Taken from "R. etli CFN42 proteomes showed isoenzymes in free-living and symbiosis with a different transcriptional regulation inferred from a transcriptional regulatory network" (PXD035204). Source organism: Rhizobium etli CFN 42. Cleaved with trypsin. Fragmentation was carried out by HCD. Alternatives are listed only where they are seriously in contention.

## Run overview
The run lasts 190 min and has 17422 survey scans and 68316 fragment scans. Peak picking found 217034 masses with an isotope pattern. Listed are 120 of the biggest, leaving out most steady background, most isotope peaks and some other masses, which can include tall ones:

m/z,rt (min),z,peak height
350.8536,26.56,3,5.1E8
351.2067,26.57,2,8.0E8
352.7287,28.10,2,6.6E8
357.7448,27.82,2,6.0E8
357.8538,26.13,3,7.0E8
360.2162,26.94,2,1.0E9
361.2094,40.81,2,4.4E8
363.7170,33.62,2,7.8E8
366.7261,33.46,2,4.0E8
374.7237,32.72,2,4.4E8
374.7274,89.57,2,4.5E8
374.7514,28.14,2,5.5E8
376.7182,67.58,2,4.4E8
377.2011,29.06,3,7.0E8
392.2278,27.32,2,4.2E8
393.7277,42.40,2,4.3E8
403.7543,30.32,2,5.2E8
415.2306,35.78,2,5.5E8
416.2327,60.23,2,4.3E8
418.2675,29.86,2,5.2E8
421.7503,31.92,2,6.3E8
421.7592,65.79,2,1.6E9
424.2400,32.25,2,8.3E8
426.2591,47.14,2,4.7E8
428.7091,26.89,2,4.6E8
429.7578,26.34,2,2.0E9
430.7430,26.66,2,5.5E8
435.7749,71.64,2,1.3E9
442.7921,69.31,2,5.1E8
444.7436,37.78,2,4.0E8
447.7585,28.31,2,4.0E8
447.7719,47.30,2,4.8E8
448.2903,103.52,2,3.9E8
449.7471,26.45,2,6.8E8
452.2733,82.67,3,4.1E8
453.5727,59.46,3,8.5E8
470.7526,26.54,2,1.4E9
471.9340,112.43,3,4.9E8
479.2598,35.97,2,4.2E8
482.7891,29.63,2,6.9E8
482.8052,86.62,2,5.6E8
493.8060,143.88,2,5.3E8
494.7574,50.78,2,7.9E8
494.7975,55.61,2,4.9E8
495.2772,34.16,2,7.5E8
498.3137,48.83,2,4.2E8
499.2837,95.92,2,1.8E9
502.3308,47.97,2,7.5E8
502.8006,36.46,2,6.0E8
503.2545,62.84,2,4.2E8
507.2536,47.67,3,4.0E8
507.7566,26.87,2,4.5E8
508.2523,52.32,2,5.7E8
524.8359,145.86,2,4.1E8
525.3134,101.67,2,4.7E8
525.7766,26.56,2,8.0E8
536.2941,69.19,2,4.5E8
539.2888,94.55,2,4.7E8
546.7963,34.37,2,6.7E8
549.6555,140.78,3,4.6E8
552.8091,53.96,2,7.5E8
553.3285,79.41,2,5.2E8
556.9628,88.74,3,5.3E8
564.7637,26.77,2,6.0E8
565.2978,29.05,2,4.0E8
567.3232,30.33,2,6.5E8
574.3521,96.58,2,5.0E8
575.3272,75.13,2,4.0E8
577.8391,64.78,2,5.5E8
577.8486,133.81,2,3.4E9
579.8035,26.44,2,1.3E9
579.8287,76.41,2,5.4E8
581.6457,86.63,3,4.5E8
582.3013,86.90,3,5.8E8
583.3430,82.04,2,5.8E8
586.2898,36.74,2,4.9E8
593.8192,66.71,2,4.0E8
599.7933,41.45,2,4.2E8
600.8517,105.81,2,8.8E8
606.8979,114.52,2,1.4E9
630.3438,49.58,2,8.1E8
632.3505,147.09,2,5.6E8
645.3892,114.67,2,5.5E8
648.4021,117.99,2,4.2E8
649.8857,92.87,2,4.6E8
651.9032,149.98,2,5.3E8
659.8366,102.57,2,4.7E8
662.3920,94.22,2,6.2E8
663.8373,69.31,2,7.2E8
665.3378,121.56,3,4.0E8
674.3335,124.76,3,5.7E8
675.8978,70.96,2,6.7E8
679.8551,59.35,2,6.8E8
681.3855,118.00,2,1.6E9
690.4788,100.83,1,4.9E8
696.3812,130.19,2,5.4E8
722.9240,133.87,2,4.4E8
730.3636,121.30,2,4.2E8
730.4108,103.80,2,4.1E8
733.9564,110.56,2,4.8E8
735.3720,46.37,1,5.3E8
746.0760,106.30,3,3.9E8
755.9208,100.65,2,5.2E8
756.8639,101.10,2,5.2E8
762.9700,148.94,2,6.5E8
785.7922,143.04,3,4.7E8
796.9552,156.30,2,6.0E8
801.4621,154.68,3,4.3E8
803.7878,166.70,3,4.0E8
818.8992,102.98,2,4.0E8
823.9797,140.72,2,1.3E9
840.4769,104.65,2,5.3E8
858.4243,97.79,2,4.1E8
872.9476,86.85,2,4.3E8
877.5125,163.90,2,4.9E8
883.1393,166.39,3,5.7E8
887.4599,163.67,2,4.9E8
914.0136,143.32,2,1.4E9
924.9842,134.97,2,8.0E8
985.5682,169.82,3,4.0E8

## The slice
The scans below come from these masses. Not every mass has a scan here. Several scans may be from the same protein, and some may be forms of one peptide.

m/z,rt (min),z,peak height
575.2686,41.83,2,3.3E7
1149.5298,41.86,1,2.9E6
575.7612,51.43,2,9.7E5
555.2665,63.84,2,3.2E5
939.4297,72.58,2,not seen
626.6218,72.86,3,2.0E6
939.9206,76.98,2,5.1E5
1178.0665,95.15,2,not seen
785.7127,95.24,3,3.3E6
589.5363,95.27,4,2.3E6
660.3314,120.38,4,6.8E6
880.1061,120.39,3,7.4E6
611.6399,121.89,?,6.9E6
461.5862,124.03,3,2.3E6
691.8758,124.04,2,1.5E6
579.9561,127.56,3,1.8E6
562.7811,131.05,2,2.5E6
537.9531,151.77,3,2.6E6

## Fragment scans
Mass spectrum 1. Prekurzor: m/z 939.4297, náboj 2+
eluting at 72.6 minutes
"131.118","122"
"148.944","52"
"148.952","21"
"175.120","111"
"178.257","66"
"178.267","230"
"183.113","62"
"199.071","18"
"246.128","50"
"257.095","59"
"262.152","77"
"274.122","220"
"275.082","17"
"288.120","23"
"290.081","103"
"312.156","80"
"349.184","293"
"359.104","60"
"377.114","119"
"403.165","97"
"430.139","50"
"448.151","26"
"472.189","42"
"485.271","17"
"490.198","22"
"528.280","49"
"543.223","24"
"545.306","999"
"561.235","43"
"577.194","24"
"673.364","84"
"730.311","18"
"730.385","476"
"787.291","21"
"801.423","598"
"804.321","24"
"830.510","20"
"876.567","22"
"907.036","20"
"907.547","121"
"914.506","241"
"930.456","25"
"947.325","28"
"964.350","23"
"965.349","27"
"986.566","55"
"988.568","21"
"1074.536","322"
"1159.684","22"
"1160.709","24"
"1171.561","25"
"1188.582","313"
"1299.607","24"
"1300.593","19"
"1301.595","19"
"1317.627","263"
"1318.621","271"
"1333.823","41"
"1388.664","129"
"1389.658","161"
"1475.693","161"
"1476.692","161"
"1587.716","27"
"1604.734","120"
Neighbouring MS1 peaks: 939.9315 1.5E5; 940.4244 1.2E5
Rank 1: LC[Carbamidomethyl]ESAENC[Carbamidomethyl]IAGQPVSSR, probability 99%
Protein: Probable sulfate uptake ABC transporter, ATP-binding protein (RHE_PE00256, Q2K0P8)
Explained peaks: y(5) (545.306), y(8) (801.423), y(7) (730.385), y(10) (1074.536), y(11) (1188.582), y(3) (349.184), y(12) iso1 (1318.621), y(12) (1317.627), y(9) (914.506), b(2) (274.122), y(13) iso1 (1389.658), y(14) iso1 (1476.692), y(14) (1475.693), y(13) (1388.664), y(15) (1604.734), C[Carbamidomethyl]ES internal (377.114), y(1) (175.120), C[Carbamidomethyl]E internal (290.081), b(3) (403.165), y(6) (673.364), y(2) (262.152), C[Carbamidomethyl]ES-H2O internal (359.104), a(2) (246.128), y(5)-NH3 (528.280), b(5) (561.235), b(4)-H2O (472.189), b(8)-NH3 (947.325), y(15)-NH3 (1587.716), b(8) iso1 (965.349), C[Carbamidomethyl]ESA internal (448.151), y(11)-NH3 (1171.561), b(7) (804.321), y(12)-H2O (1299.607), b(5)-H2O (543.223), ESA internal (288.120), b(8) (964.350), b(4) (490.198), b(7)-NH3 (787.291), y(12)-NH3 iso1 (1301.595), y(12)-NH3 (1300.593), NC[Carbamidomethyl] internal (275.082)

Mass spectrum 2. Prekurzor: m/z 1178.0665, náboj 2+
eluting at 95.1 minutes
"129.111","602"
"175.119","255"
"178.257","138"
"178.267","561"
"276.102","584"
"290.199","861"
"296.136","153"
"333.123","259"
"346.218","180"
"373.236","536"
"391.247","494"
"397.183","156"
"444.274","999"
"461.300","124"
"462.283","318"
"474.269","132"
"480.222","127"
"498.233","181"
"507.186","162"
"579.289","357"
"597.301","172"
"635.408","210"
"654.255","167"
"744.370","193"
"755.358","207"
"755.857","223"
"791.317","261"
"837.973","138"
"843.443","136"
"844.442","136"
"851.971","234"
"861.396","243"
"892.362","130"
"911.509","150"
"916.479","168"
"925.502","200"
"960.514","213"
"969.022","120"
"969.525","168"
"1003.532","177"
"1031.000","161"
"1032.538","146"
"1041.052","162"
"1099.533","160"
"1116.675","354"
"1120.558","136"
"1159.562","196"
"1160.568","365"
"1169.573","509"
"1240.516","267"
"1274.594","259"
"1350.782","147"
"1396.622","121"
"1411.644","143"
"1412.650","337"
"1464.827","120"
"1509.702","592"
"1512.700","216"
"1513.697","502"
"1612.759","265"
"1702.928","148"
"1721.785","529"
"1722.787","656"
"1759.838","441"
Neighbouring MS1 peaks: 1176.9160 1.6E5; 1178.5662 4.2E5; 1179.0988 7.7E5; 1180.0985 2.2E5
Rank 1: TGHTTVFVTHDQDEALELADR, probability 99%
Protein: Probable sulfate uptake ABC transporter, ATP-binding protein (RHE_PE00256, Q2K0P8)
Explained peaks: b(6)-H2O (579.289), y(11) (1274.594), y(1) (175.119), y(13) (1512.700), y(10) (1159.562), b(7) (744.370), b(5) (498.233), b(6) (597.301), y(8) (916.479), b(4) (397.183), b(3) (296.136), y(12) (1411.644), b(8) iso1 (844.442), b(8) (843.443), y(4) (474.269), b(5)-H2O (480.222)

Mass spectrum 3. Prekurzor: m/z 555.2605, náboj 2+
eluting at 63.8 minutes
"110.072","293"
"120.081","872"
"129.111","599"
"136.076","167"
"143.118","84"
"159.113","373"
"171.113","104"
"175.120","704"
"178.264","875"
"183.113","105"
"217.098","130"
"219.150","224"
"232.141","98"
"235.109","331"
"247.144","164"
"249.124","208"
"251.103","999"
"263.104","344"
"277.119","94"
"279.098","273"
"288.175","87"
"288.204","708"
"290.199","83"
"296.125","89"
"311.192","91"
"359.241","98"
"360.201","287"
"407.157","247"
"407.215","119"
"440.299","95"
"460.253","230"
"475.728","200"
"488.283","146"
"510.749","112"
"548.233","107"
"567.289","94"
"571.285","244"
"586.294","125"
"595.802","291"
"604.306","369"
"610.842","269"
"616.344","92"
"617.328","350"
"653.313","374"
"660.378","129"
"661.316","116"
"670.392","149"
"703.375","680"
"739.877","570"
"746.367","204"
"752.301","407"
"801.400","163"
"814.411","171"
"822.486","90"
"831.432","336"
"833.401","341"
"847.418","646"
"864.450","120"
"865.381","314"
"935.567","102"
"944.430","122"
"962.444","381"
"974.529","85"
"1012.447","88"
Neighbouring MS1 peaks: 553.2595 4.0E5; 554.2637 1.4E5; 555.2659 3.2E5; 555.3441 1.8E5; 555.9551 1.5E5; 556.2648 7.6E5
Rank 1: FDTEEEAIR, probability 99%
Protein: Succinate semialdehyde dehydrogenase protein (gabDf1, Q2JYV6)
Explained peaks: F immonium (120.081), y(2) (288.204), y(1) (175.120), y(7) (847.418), y(8) (962.444), y(5) (617.328), b(2) (263.104), a(2) (235.109), y(6) (746.367), y(4) (488.283), y(8)-H2O (944.430), y(3) (359.241)

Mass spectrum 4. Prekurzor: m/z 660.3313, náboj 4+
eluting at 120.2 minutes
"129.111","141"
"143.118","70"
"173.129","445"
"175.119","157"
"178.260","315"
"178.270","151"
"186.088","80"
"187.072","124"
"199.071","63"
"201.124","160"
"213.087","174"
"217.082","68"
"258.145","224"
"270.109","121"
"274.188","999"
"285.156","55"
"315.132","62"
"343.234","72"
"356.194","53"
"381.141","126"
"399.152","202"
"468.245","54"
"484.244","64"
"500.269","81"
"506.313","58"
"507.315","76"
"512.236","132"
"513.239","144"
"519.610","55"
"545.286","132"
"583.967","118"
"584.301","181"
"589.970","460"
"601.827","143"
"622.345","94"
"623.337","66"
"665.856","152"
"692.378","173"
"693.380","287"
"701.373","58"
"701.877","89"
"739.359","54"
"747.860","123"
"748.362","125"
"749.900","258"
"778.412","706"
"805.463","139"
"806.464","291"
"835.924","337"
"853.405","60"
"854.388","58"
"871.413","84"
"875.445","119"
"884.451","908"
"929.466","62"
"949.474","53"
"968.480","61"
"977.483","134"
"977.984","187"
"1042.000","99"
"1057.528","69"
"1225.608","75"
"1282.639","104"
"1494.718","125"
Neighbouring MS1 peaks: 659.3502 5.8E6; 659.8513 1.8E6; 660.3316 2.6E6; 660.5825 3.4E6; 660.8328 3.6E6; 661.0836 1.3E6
Rank 1: SLGLNAEGEPDGPAQLYFRPHDVR, probability 99%
Protein: Probable sulfate uptake ABC transporter, ATP-binding protein (RHE_PE00256, Q2K0P8)
Explained peaks: y(2) (274.188), y(15)^2 (884.451), y(13)^2 (778.412), y(15)^3 (589.970), a(2) (173.129), y(14)^2 (835.924), y(12)^2 (749.900), b(3) (258.145), GEPD internal (399.152), y(17)^2 iso1 (977.984), PD internal (213.087), b(2) (201.124), y(1) (175.119), y(10)^2 (665.856), y(9)^2 (601.827), y(17)^2 (977.483), y(8)^2 (545.286), EG internal (187.072), PDG internal (270.109), y(15)-H2O^2 (875.445), y(18)^2 (1042.000), y(11)^2 iso1 (701.877), b(9) (871.413), y(12)^3 (500.269), NA internal (186.088), NAE internal (315.132), b(9)-H2O (853.405), b(9)-NH3 (854.388), y(11)^2 (701.373), GLN internal (285.156), b(5)-NH3 (468.245), GLNA internal (356.194)

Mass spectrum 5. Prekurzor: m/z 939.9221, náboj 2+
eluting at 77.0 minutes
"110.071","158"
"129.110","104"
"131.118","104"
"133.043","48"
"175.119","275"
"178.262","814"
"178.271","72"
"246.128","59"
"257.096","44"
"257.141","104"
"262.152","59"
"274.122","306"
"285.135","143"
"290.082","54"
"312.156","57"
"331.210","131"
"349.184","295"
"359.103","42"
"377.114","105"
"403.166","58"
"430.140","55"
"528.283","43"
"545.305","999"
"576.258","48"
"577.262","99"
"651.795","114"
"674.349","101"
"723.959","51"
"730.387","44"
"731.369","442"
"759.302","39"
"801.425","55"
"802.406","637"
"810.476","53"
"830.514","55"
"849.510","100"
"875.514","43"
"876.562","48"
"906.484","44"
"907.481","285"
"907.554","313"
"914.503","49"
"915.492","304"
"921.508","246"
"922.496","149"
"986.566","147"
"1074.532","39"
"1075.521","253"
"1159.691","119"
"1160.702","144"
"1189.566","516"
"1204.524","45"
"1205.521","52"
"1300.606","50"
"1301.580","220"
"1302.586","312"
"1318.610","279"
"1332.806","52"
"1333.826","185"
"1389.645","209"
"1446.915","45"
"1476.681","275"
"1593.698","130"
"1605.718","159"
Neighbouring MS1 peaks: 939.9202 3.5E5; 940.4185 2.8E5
Compared with scan 1, the neutral mass is about 0.98 Da heavier. Recurring here: that scan's b(2), b(3), y(1), y(2), y(3) and y(5). Moved by the same mass: that scan's y(6) to 674.349, y(7) to 731.369, y(8) to 802.406, y(9) to 915.492, y(10) to 1075.521.
Rank 1: LC[Carbamidomethyl]ESAENC[Carbamidomethyl]IAGQ[Deamidated]PVSSR, probability 99%
Protein: Probable sulfate uptake ABC transporter, ATP-binding protein (RHE_PE00256, Q2K0P8)
Explained peaks: y(5) (545.305), y(8) (802.406), y(11) (1189.566), y(7) (731.369), y(12)-NH3 iso1 (1302.586), b(2) (274.122), y(9) (915.492), y(3) (349.184), y(12) (1318.610), y(1) (175.119), y(14) (1476.681), y(10) (1075.521), y(12)-NH3 (1301.580), y(13) (1389.645), y(15) (1605.718), C[Carbamidomethyl]ES internal (377.114), y(6) (674.349), y(2) (262.152), a(2) (246.128), b(3) (403.166), C[Carbamidomethyl]E internal (290.082), y(12)-H2O (1300.606), C(cam) immonium (133.043), y(5)-NH3 (528.283), C[Carbamidomethyl]ES-H2O internal (359.103)

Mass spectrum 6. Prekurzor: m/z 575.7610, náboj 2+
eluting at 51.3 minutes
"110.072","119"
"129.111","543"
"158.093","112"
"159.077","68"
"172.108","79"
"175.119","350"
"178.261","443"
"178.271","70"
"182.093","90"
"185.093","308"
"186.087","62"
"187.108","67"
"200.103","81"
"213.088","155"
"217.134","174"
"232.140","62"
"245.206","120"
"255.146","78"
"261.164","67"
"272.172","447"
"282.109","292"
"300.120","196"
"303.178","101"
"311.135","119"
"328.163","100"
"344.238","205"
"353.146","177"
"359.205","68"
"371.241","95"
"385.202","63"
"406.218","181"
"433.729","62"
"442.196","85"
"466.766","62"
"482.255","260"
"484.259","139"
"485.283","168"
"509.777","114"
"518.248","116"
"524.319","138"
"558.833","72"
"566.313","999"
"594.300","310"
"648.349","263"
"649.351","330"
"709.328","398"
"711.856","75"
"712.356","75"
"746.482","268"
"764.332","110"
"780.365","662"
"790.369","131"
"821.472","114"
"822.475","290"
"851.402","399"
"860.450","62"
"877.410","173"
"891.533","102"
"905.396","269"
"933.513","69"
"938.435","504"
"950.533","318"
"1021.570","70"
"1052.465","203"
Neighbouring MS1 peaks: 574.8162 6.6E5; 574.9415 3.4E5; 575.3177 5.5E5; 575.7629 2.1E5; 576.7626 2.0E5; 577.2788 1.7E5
Rank 1: N[Deamidated]PSAADSQFGR, probability 99%
Protein: ATP synthase subunit c (atpE, Q2KBW0)
Explained peaks: y(7) (780.365), y(9) (938.435), y(8) (851.402), y(6) (709.328), y(1) (175.119), y(5) (594.300), a(2) (185.093), b(3)-H2O (282.109), b(3) (300.120), b(4)-H2O (353.146), b(2) (213.088), y(10)^2 (518.248), y(1)-NH3 (158.093), b(5) (442.196), y(2) (232.140)

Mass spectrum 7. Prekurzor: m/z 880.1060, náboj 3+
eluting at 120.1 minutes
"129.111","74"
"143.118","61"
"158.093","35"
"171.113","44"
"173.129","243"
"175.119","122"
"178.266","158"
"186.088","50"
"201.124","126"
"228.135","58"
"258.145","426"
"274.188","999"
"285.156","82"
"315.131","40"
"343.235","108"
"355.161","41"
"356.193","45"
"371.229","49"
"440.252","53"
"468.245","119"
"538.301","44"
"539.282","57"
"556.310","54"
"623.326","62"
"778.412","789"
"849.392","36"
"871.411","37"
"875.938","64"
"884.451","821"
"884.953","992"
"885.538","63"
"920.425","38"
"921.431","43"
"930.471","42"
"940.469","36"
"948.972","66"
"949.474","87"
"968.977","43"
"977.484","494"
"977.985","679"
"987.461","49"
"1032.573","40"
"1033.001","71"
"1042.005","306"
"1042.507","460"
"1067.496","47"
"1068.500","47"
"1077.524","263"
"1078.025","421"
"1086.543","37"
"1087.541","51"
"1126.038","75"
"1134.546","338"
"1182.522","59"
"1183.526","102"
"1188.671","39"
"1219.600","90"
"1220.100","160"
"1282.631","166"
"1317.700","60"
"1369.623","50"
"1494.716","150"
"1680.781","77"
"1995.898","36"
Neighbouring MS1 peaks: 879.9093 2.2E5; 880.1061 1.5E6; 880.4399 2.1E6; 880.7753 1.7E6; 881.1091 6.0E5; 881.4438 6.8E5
Same neutral mass as scan 4, at another charge and at about the same time. Shared peaks include that scan's b(3), b(9), y(1), y(2), y(13)^2, y(15)^2, y(17)^2 and y(18)^2.
Rank 1: SLGLNAEGEPDGPAQLYFRPHDVR, probability 99%
Protein: Probable sulfate uptake ABC transporter, ATP-binding protein (RHE_PE00256, Q2K0P8)
Explained peaks: y(2) (274.188), y(15)^2 iso1 (884.953), y(15)^2 (884.451), y(13)^2 (778.412), y(17)^2 iso1 (977.985), y(17)^2 (977.484), y(18)^2 iso1 (1042.507), b(3) (258.145), y(19)^2 iso1 (1078.025), y(20)^2 (1134.546), y(18)^2 (1042.005), y(19)^2 (1077.524), a(2) (173.129), y(22)^2 iso1 (1220.100), b(2) (201.124), y(1) (175.119), b(5)-NH3 (468.245), a(4) (343.235), y(22)^2 (1219.600), y(16)^2 iso1 (949.474), GLN internal (285.156), y(20)-NH3^2 (1126.038), y(18)-H2O^2 (1033.001), y(16)^2 (948.972), y(15)-NH3^2 (875.938), y(5) (623.326), LG-CO internal (143.118), LN internal (228.135), b(6)-NH3 (539.282), b(6) (556.310), NA internal (186.088), b(4) (371.229), GLNA internal (356.193), LG internal (171.113), b(6)-H2O (538.301), y(17)-NH3^2 (968.977), NAE internal (315.131), b(9) (871.411), y(1)-NH3 (158.093)

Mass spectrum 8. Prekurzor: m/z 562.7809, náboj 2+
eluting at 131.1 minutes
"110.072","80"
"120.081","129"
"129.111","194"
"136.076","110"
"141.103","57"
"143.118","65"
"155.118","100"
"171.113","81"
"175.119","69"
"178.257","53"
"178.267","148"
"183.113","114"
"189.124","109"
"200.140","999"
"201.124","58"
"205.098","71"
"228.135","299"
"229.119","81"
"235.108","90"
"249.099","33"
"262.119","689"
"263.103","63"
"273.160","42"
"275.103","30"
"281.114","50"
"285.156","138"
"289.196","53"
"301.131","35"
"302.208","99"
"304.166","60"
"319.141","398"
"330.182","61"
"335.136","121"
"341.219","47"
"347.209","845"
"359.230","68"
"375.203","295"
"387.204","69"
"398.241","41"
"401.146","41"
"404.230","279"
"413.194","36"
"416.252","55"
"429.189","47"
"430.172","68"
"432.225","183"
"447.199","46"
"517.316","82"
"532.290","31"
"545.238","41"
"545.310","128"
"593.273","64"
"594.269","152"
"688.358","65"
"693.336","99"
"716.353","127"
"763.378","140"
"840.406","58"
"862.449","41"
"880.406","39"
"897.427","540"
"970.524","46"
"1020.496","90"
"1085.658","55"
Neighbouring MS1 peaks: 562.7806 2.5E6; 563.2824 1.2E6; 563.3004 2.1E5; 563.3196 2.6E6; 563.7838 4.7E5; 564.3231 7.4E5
Rank 1: NIGFVFQHY, probability 99%
Protein: Probable sulfate uptake ABC transporter, ATP-binding protein (RHE_PE00256, Q2K0P8)
Explained peaks: a(2) (200.140), y(7) (897.427), y(2) (319.141), b(2) (228.135), VFQ internal (375.203), a(4) (404.230), b(4) (432.225), y(4) (594.269), b(3) (285.156), F immonium (120.081), Y immonium (136.076), y(5) (693.336), H immonium (110.072), y(3)-NH3 (430.172), GFV internal (304.166), y(6) (840.406), y(3)-H2O (429.189), y(3) (447.199), y(7)-NH3 (880.406), FQH internal (413.194), y(2)-H2O (301.131)

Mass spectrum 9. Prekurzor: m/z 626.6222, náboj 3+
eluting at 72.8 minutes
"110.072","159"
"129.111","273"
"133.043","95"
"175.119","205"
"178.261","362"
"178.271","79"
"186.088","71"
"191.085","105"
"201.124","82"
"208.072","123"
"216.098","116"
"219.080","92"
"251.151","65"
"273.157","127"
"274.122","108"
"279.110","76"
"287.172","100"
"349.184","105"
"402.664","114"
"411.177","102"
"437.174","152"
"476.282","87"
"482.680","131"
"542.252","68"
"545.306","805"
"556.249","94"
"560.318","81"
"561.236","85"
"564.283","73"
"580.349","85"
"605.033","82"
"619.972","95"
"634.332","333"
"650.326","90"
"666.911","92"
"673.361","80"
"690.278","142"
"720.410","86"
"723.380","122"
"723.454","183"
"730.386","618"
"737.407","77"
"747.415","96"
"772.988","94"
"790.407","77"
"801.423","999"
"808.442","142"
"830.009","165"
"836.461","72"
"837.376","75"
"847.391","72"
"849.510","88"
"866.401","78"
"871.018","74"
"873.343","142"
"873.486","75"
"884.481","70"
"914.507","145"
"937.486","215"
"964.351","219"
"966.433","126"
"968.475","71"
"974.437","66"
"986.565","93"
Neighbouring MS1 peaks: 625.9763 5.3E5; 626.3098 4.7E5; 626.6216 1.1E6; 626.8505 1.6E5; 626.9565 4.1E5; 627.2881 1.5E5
The same neutral mass as scan 1, at another charge and at about the same time. Recurring here: scan 1's b(8), y(1), y(3), y(5), y(6), y(7), y(8) and y(9).
Rank 1: LC[Carbamidomethyl]ESAENC[Carbamidomethyl]IAGQPVSSR, probability 99%
Protein: Probable sulfate uptake ABC transporter, ATP-binding protein (RHE_PE00256, Q2K0P8)
Explained peaks: y(8) (801.423), y(5) (545.306), y(7) (730.386), b(8) (964.351), y(1) (175.119), y(9) (914.507), b(6) (690.278), y(5)^2 (273.157), b(2) (274.122), y(3) (349.184), C(cam) immonium (133.043), b(5) (561.236), y(6) (673.361)

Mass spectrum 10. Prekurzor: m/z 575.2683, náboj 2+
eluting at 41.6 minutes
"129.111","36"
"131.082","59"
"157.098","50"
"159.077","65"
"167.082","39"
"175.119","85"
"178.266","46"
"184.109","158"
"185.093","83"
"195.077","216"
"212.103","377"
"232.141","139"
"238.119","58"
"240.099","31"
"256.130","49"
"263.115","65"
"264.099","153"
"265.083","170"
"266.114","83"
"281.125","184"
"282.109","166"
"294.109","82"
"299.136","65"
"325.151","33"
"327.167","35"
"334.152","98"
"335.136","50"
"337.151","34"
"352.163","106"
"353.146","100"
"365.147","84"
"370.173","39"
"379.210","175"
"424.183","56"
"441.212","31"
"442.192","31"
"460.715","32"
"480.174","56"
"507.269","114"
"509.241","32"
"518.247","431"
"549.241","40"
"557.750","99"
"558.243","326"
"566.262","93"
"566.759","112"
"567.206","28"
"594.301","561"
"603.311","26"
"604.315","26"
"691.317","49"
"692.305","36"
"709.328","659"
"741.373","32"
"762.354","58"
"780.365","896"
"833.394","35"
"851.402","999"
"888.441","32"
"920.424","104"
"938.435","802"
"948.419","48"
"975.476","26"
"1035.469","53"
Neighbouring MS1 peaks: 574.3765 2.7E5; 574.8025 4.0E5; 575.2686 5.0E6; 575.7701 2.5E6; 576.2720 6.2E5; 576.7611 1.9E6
Relative to scan 6, this peptide measures about 0.99 Da lighter. Shared peaks include scan 6's y(1), y(2), y(5), y(6), y(7), y(8), y(9) and y(10)^2. Shifted by that mass: that scan's b(2) to 212.103, b(3) to 299.136, b(5) to 441.212.
Rank 1: NPSAADSQFGR, probability 99%
Protein: ATP synthase subunit c (atpE, Q2KBW0)
Explained peaks: y(8) (851.402), y(7) (780.365), y(9) (938.435), y(6) (709.328), y(5) (594.301), y(10)^2 (518.247), b(2) (212.103), b(2)-NH3 (195.077), b(3)-H2O (281.125), y(3) (379.210), b(3)-NH3 (282.109), a(2) (184.109), y(2) (232.141), y(4) (507.269), precursor-NH3^2 (566.759), b(4)-H2O (352.163), y(9)-H2O (920.424), b(4)-NH3 (353.146), precursor-H2O^2 (566.262), y(1) (175.119), PS internal (185.093), b(3) (299.136), SA internal (159.077), SA-CO internal (131.082), PSA-H2O internal (238.119), y(7)-H2O (762.354), b(5)-NH3 (424.183), PS-CO internal (157.098), y(6)-H2O (691.317), PSA internal (256.130), PS-H2O internal (167.082), b(4) (370.173), y(6)-NH3 (692.305), PSAA internal (327.167), y(8)-H2O (833.394), y(9)-H2O^2 (460.715), y(10)-H2O^2 (509.241), b(5) (441.212), PSAAD internal (442.192)

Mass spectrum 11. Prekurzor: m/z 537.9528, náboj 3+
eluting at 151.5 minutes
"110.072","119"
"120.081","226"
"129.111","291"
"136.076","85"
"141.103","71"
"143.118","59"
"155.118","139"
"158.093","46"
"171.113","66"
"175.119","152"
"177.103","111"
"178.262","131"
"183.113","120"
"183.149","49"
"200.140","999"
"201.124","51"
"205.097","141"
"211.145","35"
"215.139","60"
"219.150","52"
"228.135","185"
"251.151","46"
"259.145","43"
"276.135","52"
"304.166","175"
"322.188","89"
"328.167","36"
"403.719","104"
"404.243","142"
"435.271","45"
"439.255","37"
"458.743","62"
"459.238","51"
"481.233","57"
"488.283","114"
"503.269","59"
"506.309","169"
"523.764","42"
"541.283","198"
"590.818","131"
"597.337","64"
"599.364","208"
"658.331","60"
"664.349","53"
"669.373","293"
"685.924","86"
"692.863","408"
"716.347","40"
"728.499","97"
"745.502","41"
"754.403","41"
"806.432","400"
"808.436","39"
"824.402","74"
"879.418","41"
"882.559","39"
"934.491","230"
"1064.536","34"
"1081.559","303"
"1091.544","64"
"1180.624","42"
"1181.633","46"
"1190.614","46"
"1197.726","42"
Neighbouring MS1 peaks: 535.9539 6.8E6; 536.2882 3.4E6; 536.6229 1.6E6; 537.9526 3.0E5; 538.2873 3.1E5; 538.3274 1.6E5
Compared with scan 8, this peptide measures about 487.29 Da heavier. The peaks in common include that scan's b(2). Moved by the same mass: scan 8's y(3) to 934.491 (y(7) here), y(4) to 1081.559 (y(8) here), y(5) to 1180.624 (y(9) here).
Rank 1: NIGFVFQHYALFR, probability 99%
Protein: Probable sulfate uptake ABC transporter, ATP-binding protein (RHE_PE00256, Q2K0P8)
Explained peaks: a(2) (200.140), y(11)^2 (692.863), y(8) (1081.559), y(5) (669.373), y(7) (934.491), F immonium (120.081), y(8)^2 (541.283), b(2) (228.135), GFV internal (304.166), y(4) (506.309), y(1) (175.119), GF internal (205.097), y(9)^2 (590.818), H immonium (110.072), GF-CO internal (177.103), y(6)^2 (403.719), y(2) (322.188), Y immonium (136.076), IG internal (171.113), IG-CO internal (143.118), y(10)^2 (664.349), FQ internal (276.135), y(7)-NH3^2 (459.238), y(1)-NH3 (158.093), y(9) iso1 (1181.633), y(3) (435.271), y(9) (1180.624), y(8)-NH3 (1064.536)

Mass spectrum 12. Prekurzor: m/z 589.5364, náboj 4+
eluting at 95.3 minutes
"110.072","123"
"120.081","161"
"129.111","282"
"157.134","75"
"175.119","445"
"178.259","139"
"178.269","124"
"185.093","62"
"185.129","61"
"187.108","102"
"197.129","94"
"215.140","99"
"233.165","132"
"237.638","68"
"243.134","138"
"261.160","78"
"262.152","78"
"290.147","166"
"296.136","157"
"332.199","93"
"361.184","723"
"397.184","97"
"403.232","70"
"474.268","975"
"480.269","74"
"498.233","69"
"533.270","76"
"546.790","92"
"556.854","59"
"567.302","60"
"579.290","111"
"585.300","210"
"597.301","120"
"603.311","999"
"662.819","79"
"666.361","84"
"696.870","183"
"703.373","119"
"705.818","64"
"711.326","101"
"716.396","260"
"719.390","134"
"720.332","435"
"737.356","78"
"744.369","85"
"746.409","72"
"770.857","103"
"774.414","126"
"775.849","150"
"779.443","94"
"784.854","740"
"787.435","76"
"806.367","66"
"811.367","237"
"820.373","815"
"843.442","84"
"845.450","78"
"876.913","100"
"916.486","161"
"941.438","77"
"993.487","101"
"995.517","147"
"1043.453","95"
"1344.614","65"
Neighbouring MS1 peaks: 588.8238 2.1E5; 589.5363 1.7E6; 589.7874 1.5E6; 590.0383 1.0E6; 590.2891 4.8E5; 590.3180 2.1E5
The same neutral mass as scan 2, at another charge and at about the same time. Recurring here: scan 2's b(3), b(4), b(5), b(6), b(7), b(8), y(1) and y(4).
Rank 1: TGHTTVFVTHDQDEALELADR, probability 99%
Protein: Probable sulfate uptake ABC transporter, ATP-binding protein (RHE_PE00256, Q2K0P8)
Explained peaks: y(5) (603.311), y(4) (474.268), b(15)^2 (820.373), b(14)^2 (784.854), y(3) (361.184), y(1) (175.119), b(13)^2 (720.332), y(6) (716.396), b(15)-H2O^2 (811.367), y(5)-H2O (585.300), y(2) (290.147), F immonium (120.081), b(3) (296.136), b(14)-H2O^2 (775.849), LE internal (243.134), H immonium (110.072), b(6) (597.301), b(6)-H2O (579.290), b(13)-H2O^2 (711.326), b(16)^2 (876.913), LE-CO internal (215.140), b(4) (397.184), b(7) (744.369), b(8) (843.442), b(12)^2 (662.819), b(17)^2 (941.438), y(7) (787.435), AL-CO internal (157.134), b(5) (498.233), y(4)^2 (237.638), AL internal (185.129)

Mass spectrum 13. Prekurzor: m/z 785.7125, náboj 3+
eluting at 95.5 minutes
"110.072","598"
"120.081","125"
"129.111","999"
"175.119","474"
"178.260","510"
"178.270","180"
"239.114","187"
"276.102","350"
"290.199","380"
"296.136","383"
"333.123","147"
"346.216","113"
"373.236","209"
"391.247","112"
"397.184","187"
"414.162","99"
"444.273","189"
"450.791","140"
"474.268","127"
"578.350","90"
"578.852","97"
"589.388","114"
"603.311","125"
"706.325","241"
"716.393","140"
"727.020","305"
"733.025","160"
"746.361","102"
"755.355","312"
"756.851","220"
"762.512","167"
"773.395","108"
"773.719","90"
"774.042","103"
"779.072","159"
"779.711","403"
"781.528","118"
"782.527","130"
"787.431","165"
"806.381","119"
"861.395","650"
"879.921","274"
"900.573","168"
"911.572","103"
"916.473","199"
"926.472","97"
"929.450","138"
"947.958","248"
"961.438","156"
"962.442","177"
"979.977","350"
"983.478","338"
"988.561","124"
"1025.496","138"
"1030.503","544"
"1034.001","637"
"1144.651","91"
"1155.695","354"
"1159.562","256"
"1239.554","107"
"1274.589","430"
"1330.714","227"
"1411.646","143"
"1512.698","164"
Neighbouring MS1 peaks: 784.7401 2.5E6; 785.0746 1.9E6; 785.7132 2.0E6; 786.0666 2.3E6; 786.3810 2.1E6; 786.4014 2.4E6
The same neutral mass as scan 12, at another charge and at about the same time. Shared peaks include scan 12's b(3), b(4), y(1), y(4), y(5), y(6) and y(7).
Rank 1: TGHTTVFVTHDQDEALELADR, probability 99%
Protein: Probable sulfate uptake ABC transporter, ATP-binding protein (RHE_PE00256, Q2K0P8)
Explained peaks: H immonium (110.072), y(18)^2 (1030.503), y(1) (175.119), y(11) (1274.589), precursor-H2O^3 (779.711), b(3) (296.136), y(17)^2 (979.977), y(15)^2 (879.921), y(10) (1159.562), y(12)^2 (706.325), y(13)^2 (756.851), y(8) (916.473), b(4) (397.184), y(7) (787.431), y(13) (1512.698), y(19)^3 (733.025), y(12) (1411.646), y(6) (716.393), y(16)^2 (929.450), y(4) (474.268), F immonium (120.081), y(5) (603.311), y(14)^2 (806.381), b(9)-H2O (926.472)

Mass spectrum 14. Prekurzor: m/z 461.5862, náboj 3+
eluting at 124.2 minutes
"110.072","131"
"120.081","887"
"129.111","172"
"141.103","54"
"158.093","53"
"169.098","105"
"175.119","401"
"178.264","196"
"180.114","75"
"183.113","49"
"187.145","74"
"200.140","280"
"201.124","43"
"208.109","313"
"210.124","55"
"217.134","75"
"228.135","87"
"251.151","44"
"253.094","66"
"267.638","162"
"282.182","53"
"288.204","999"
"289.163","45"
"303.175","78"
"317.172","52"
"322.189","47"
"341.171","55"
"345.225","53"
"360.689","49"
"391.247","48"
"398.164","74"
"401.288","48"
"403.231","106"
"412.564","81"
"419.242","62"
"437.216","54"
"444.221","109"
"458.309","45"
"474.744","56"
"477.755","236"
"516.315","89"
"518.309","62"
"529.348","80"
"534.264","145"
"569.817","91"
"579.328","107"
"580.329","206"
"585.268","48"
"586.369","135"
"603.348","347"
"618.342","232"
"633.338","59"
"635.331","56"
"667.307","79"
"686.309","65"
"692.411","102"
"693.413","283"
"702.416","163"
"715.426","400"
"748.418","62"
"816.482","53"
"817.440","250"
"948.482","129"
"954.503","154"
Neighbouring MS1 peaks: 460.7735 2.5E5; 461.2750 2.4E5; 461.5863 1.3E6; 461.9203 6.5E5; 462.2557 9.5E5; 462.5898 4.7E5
Rank 1: FPALHDVSLDIR, probability 99%
Protein: Probable sulfate uptake ABC transporter, ATP-binding protein (RHE_PE00256, Q2K0P8)
Explained peaks: y(2) (288.204), F immonium (120.081), y(1) (175.119), y(5) (603.348), y(7) (817.440), y(8)^2 (477.755), y(11)^2 (618.342), y(6) (702.416), y(8) (954.503), H immonium (110.072), y(3) (403.231), PA internal (169.098), y(10)^2 (569.817), y(4) (516.315), y(11)^3 (412.564), a(2) (217.134), HD internal (253.094), PALH internal (419.242), PALHDV internal (633.338), b(6)^2 (341.171), ALHD internal (437.216), PA-CO internal (141.103), y(1)-NH3 (158.093), PAL internal (282.182), SL-H2O internal (183.113), ALH internal (322.189), LH internal (251.151), SL internal (201.124)

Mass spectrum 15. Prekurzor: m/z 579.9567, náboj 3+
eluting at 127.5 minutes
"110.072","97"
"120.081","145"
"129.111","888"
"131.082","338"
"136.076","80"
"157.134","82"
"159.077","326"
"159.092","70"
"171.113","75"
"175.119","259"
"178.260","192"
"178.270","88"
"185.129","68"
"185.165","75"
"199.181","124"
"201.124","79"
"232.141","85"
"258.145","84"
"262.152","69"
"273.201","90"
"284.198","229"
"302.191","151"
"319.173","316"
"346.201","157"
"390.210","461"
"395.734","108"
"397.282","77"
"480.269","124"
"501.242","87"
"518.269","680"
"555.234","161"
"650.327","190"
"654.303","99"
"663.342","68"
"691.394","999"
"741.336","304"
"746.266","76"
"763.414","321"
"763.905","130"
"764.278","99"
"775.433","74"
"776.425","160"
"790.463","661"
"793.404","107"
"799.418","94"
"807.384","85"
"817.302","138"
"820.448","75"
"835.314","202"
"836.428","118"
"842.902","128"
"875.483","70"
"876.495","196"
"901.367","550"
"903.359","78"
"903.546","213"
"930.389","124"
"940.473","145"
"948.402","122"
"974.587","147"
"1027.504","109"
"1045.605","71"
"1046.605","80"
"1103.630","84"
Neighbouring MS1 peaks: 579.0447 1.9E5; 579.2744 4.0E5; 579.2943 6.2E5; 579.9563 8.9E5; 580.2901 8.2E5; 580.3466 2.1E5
Rank 1: no confident match

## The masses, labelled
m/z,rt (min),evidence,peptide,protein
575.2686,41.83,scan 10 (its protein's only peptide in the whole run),NPSAADSQFGR,atpE (rests on one peptide)
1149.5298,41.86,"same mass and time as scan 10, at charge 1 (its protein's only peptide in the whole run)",NPSAADSQFGR,atpE (rests on one peptide)
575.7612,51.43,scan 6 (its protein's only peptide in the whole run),N[Deamidated]PSAADSQFGR,atpE (rests on one peptide)
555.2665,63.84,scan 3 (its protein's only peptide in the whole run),FDTEEEAIR,gabDf1 (rests on one peptide)
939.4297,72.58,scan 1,LC[Carbamidomethyl]ESAENC[Carbamidomethyl]IAGQPVSSR,"Probable sulfate uptake ABC transporter, ATP-binding protein (Q2K0P8)"
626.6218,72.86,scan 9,LC[Carbamidomethyl]ESAENC[Carbamidomethyl]IAGQPVSSR,"Probable sulfate uptake ABC transporter, ATP-binding protein (Q2K0P8)"
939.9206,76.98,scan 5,LC[Carbamidomethyl]ESAENC[Carbamidomethyl]IAGQ[Deamidated]PVSSR,"Probable sulfate uptake ABC transporter, ATP-binding protein (Q2K0P8)"
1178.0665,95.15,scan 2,TGHTTVFVTHDQDEALELADR,"Probable sulfate uptake ABC transporter, ATP-binding protein (Q2K0P8)"
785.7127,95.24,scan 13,TGHTTVFVTHDQDEALELADR,"Probable sulfate uptake ABC transporter, ATP-binding protein (Q2K0P8)"
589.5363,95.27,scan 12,TGHTTVFVTHDQDEALELADR,"Probable sulfate uptake ABC transporter, ATP-binding protein (Q2K0P8)"
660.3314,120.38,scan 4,SLGLNAEGEPDGPAQLYFRPHDVR,"Probable sulfate uptake ABC transporter, ATP-binding protein (Q2K0P8)"
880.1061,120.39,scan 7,SLGLNAEGEPDGPAQLYFRPHDVR,"Probable sulfate uptake ABC transporter, ATP-binding protein (Q2K0P8)"
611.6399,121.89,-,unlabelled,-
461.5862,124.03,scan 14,FPALHDVSLDIR,"Probable sulfate uptake ABC transporter, ATP-binding protein (Q2K0P8)"
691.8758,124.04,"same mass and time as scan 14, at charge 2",FPALHDVSLDIR,"Probable sulfate uptake ABC transporter, ATP-binding protein (Q2K0P8)"
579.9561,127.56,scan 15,unlabelled,-
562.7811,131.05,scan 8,NIGFVFQHY,"Probable sulfate uptake ABC transporter, ATP-binding protein (Q2K0P8)"
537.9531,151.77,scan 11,NIGFVFQHYALFR,"Probable sulfate uptake ABC transporter, ATP-binding protein (Q2K0P8)"

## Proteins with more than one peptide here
- Scans 1, 2, 4, 5, 7, 8, 9, 11, 12, 13 and 14: 6 peptides of Probable sulfate uptake ABC transporter, ATP-binding protein (RHE_PE00256, Q2K0P8). These scans cover residues 15-26, 75-87, 186-206 and 258-298 of its 346 residues.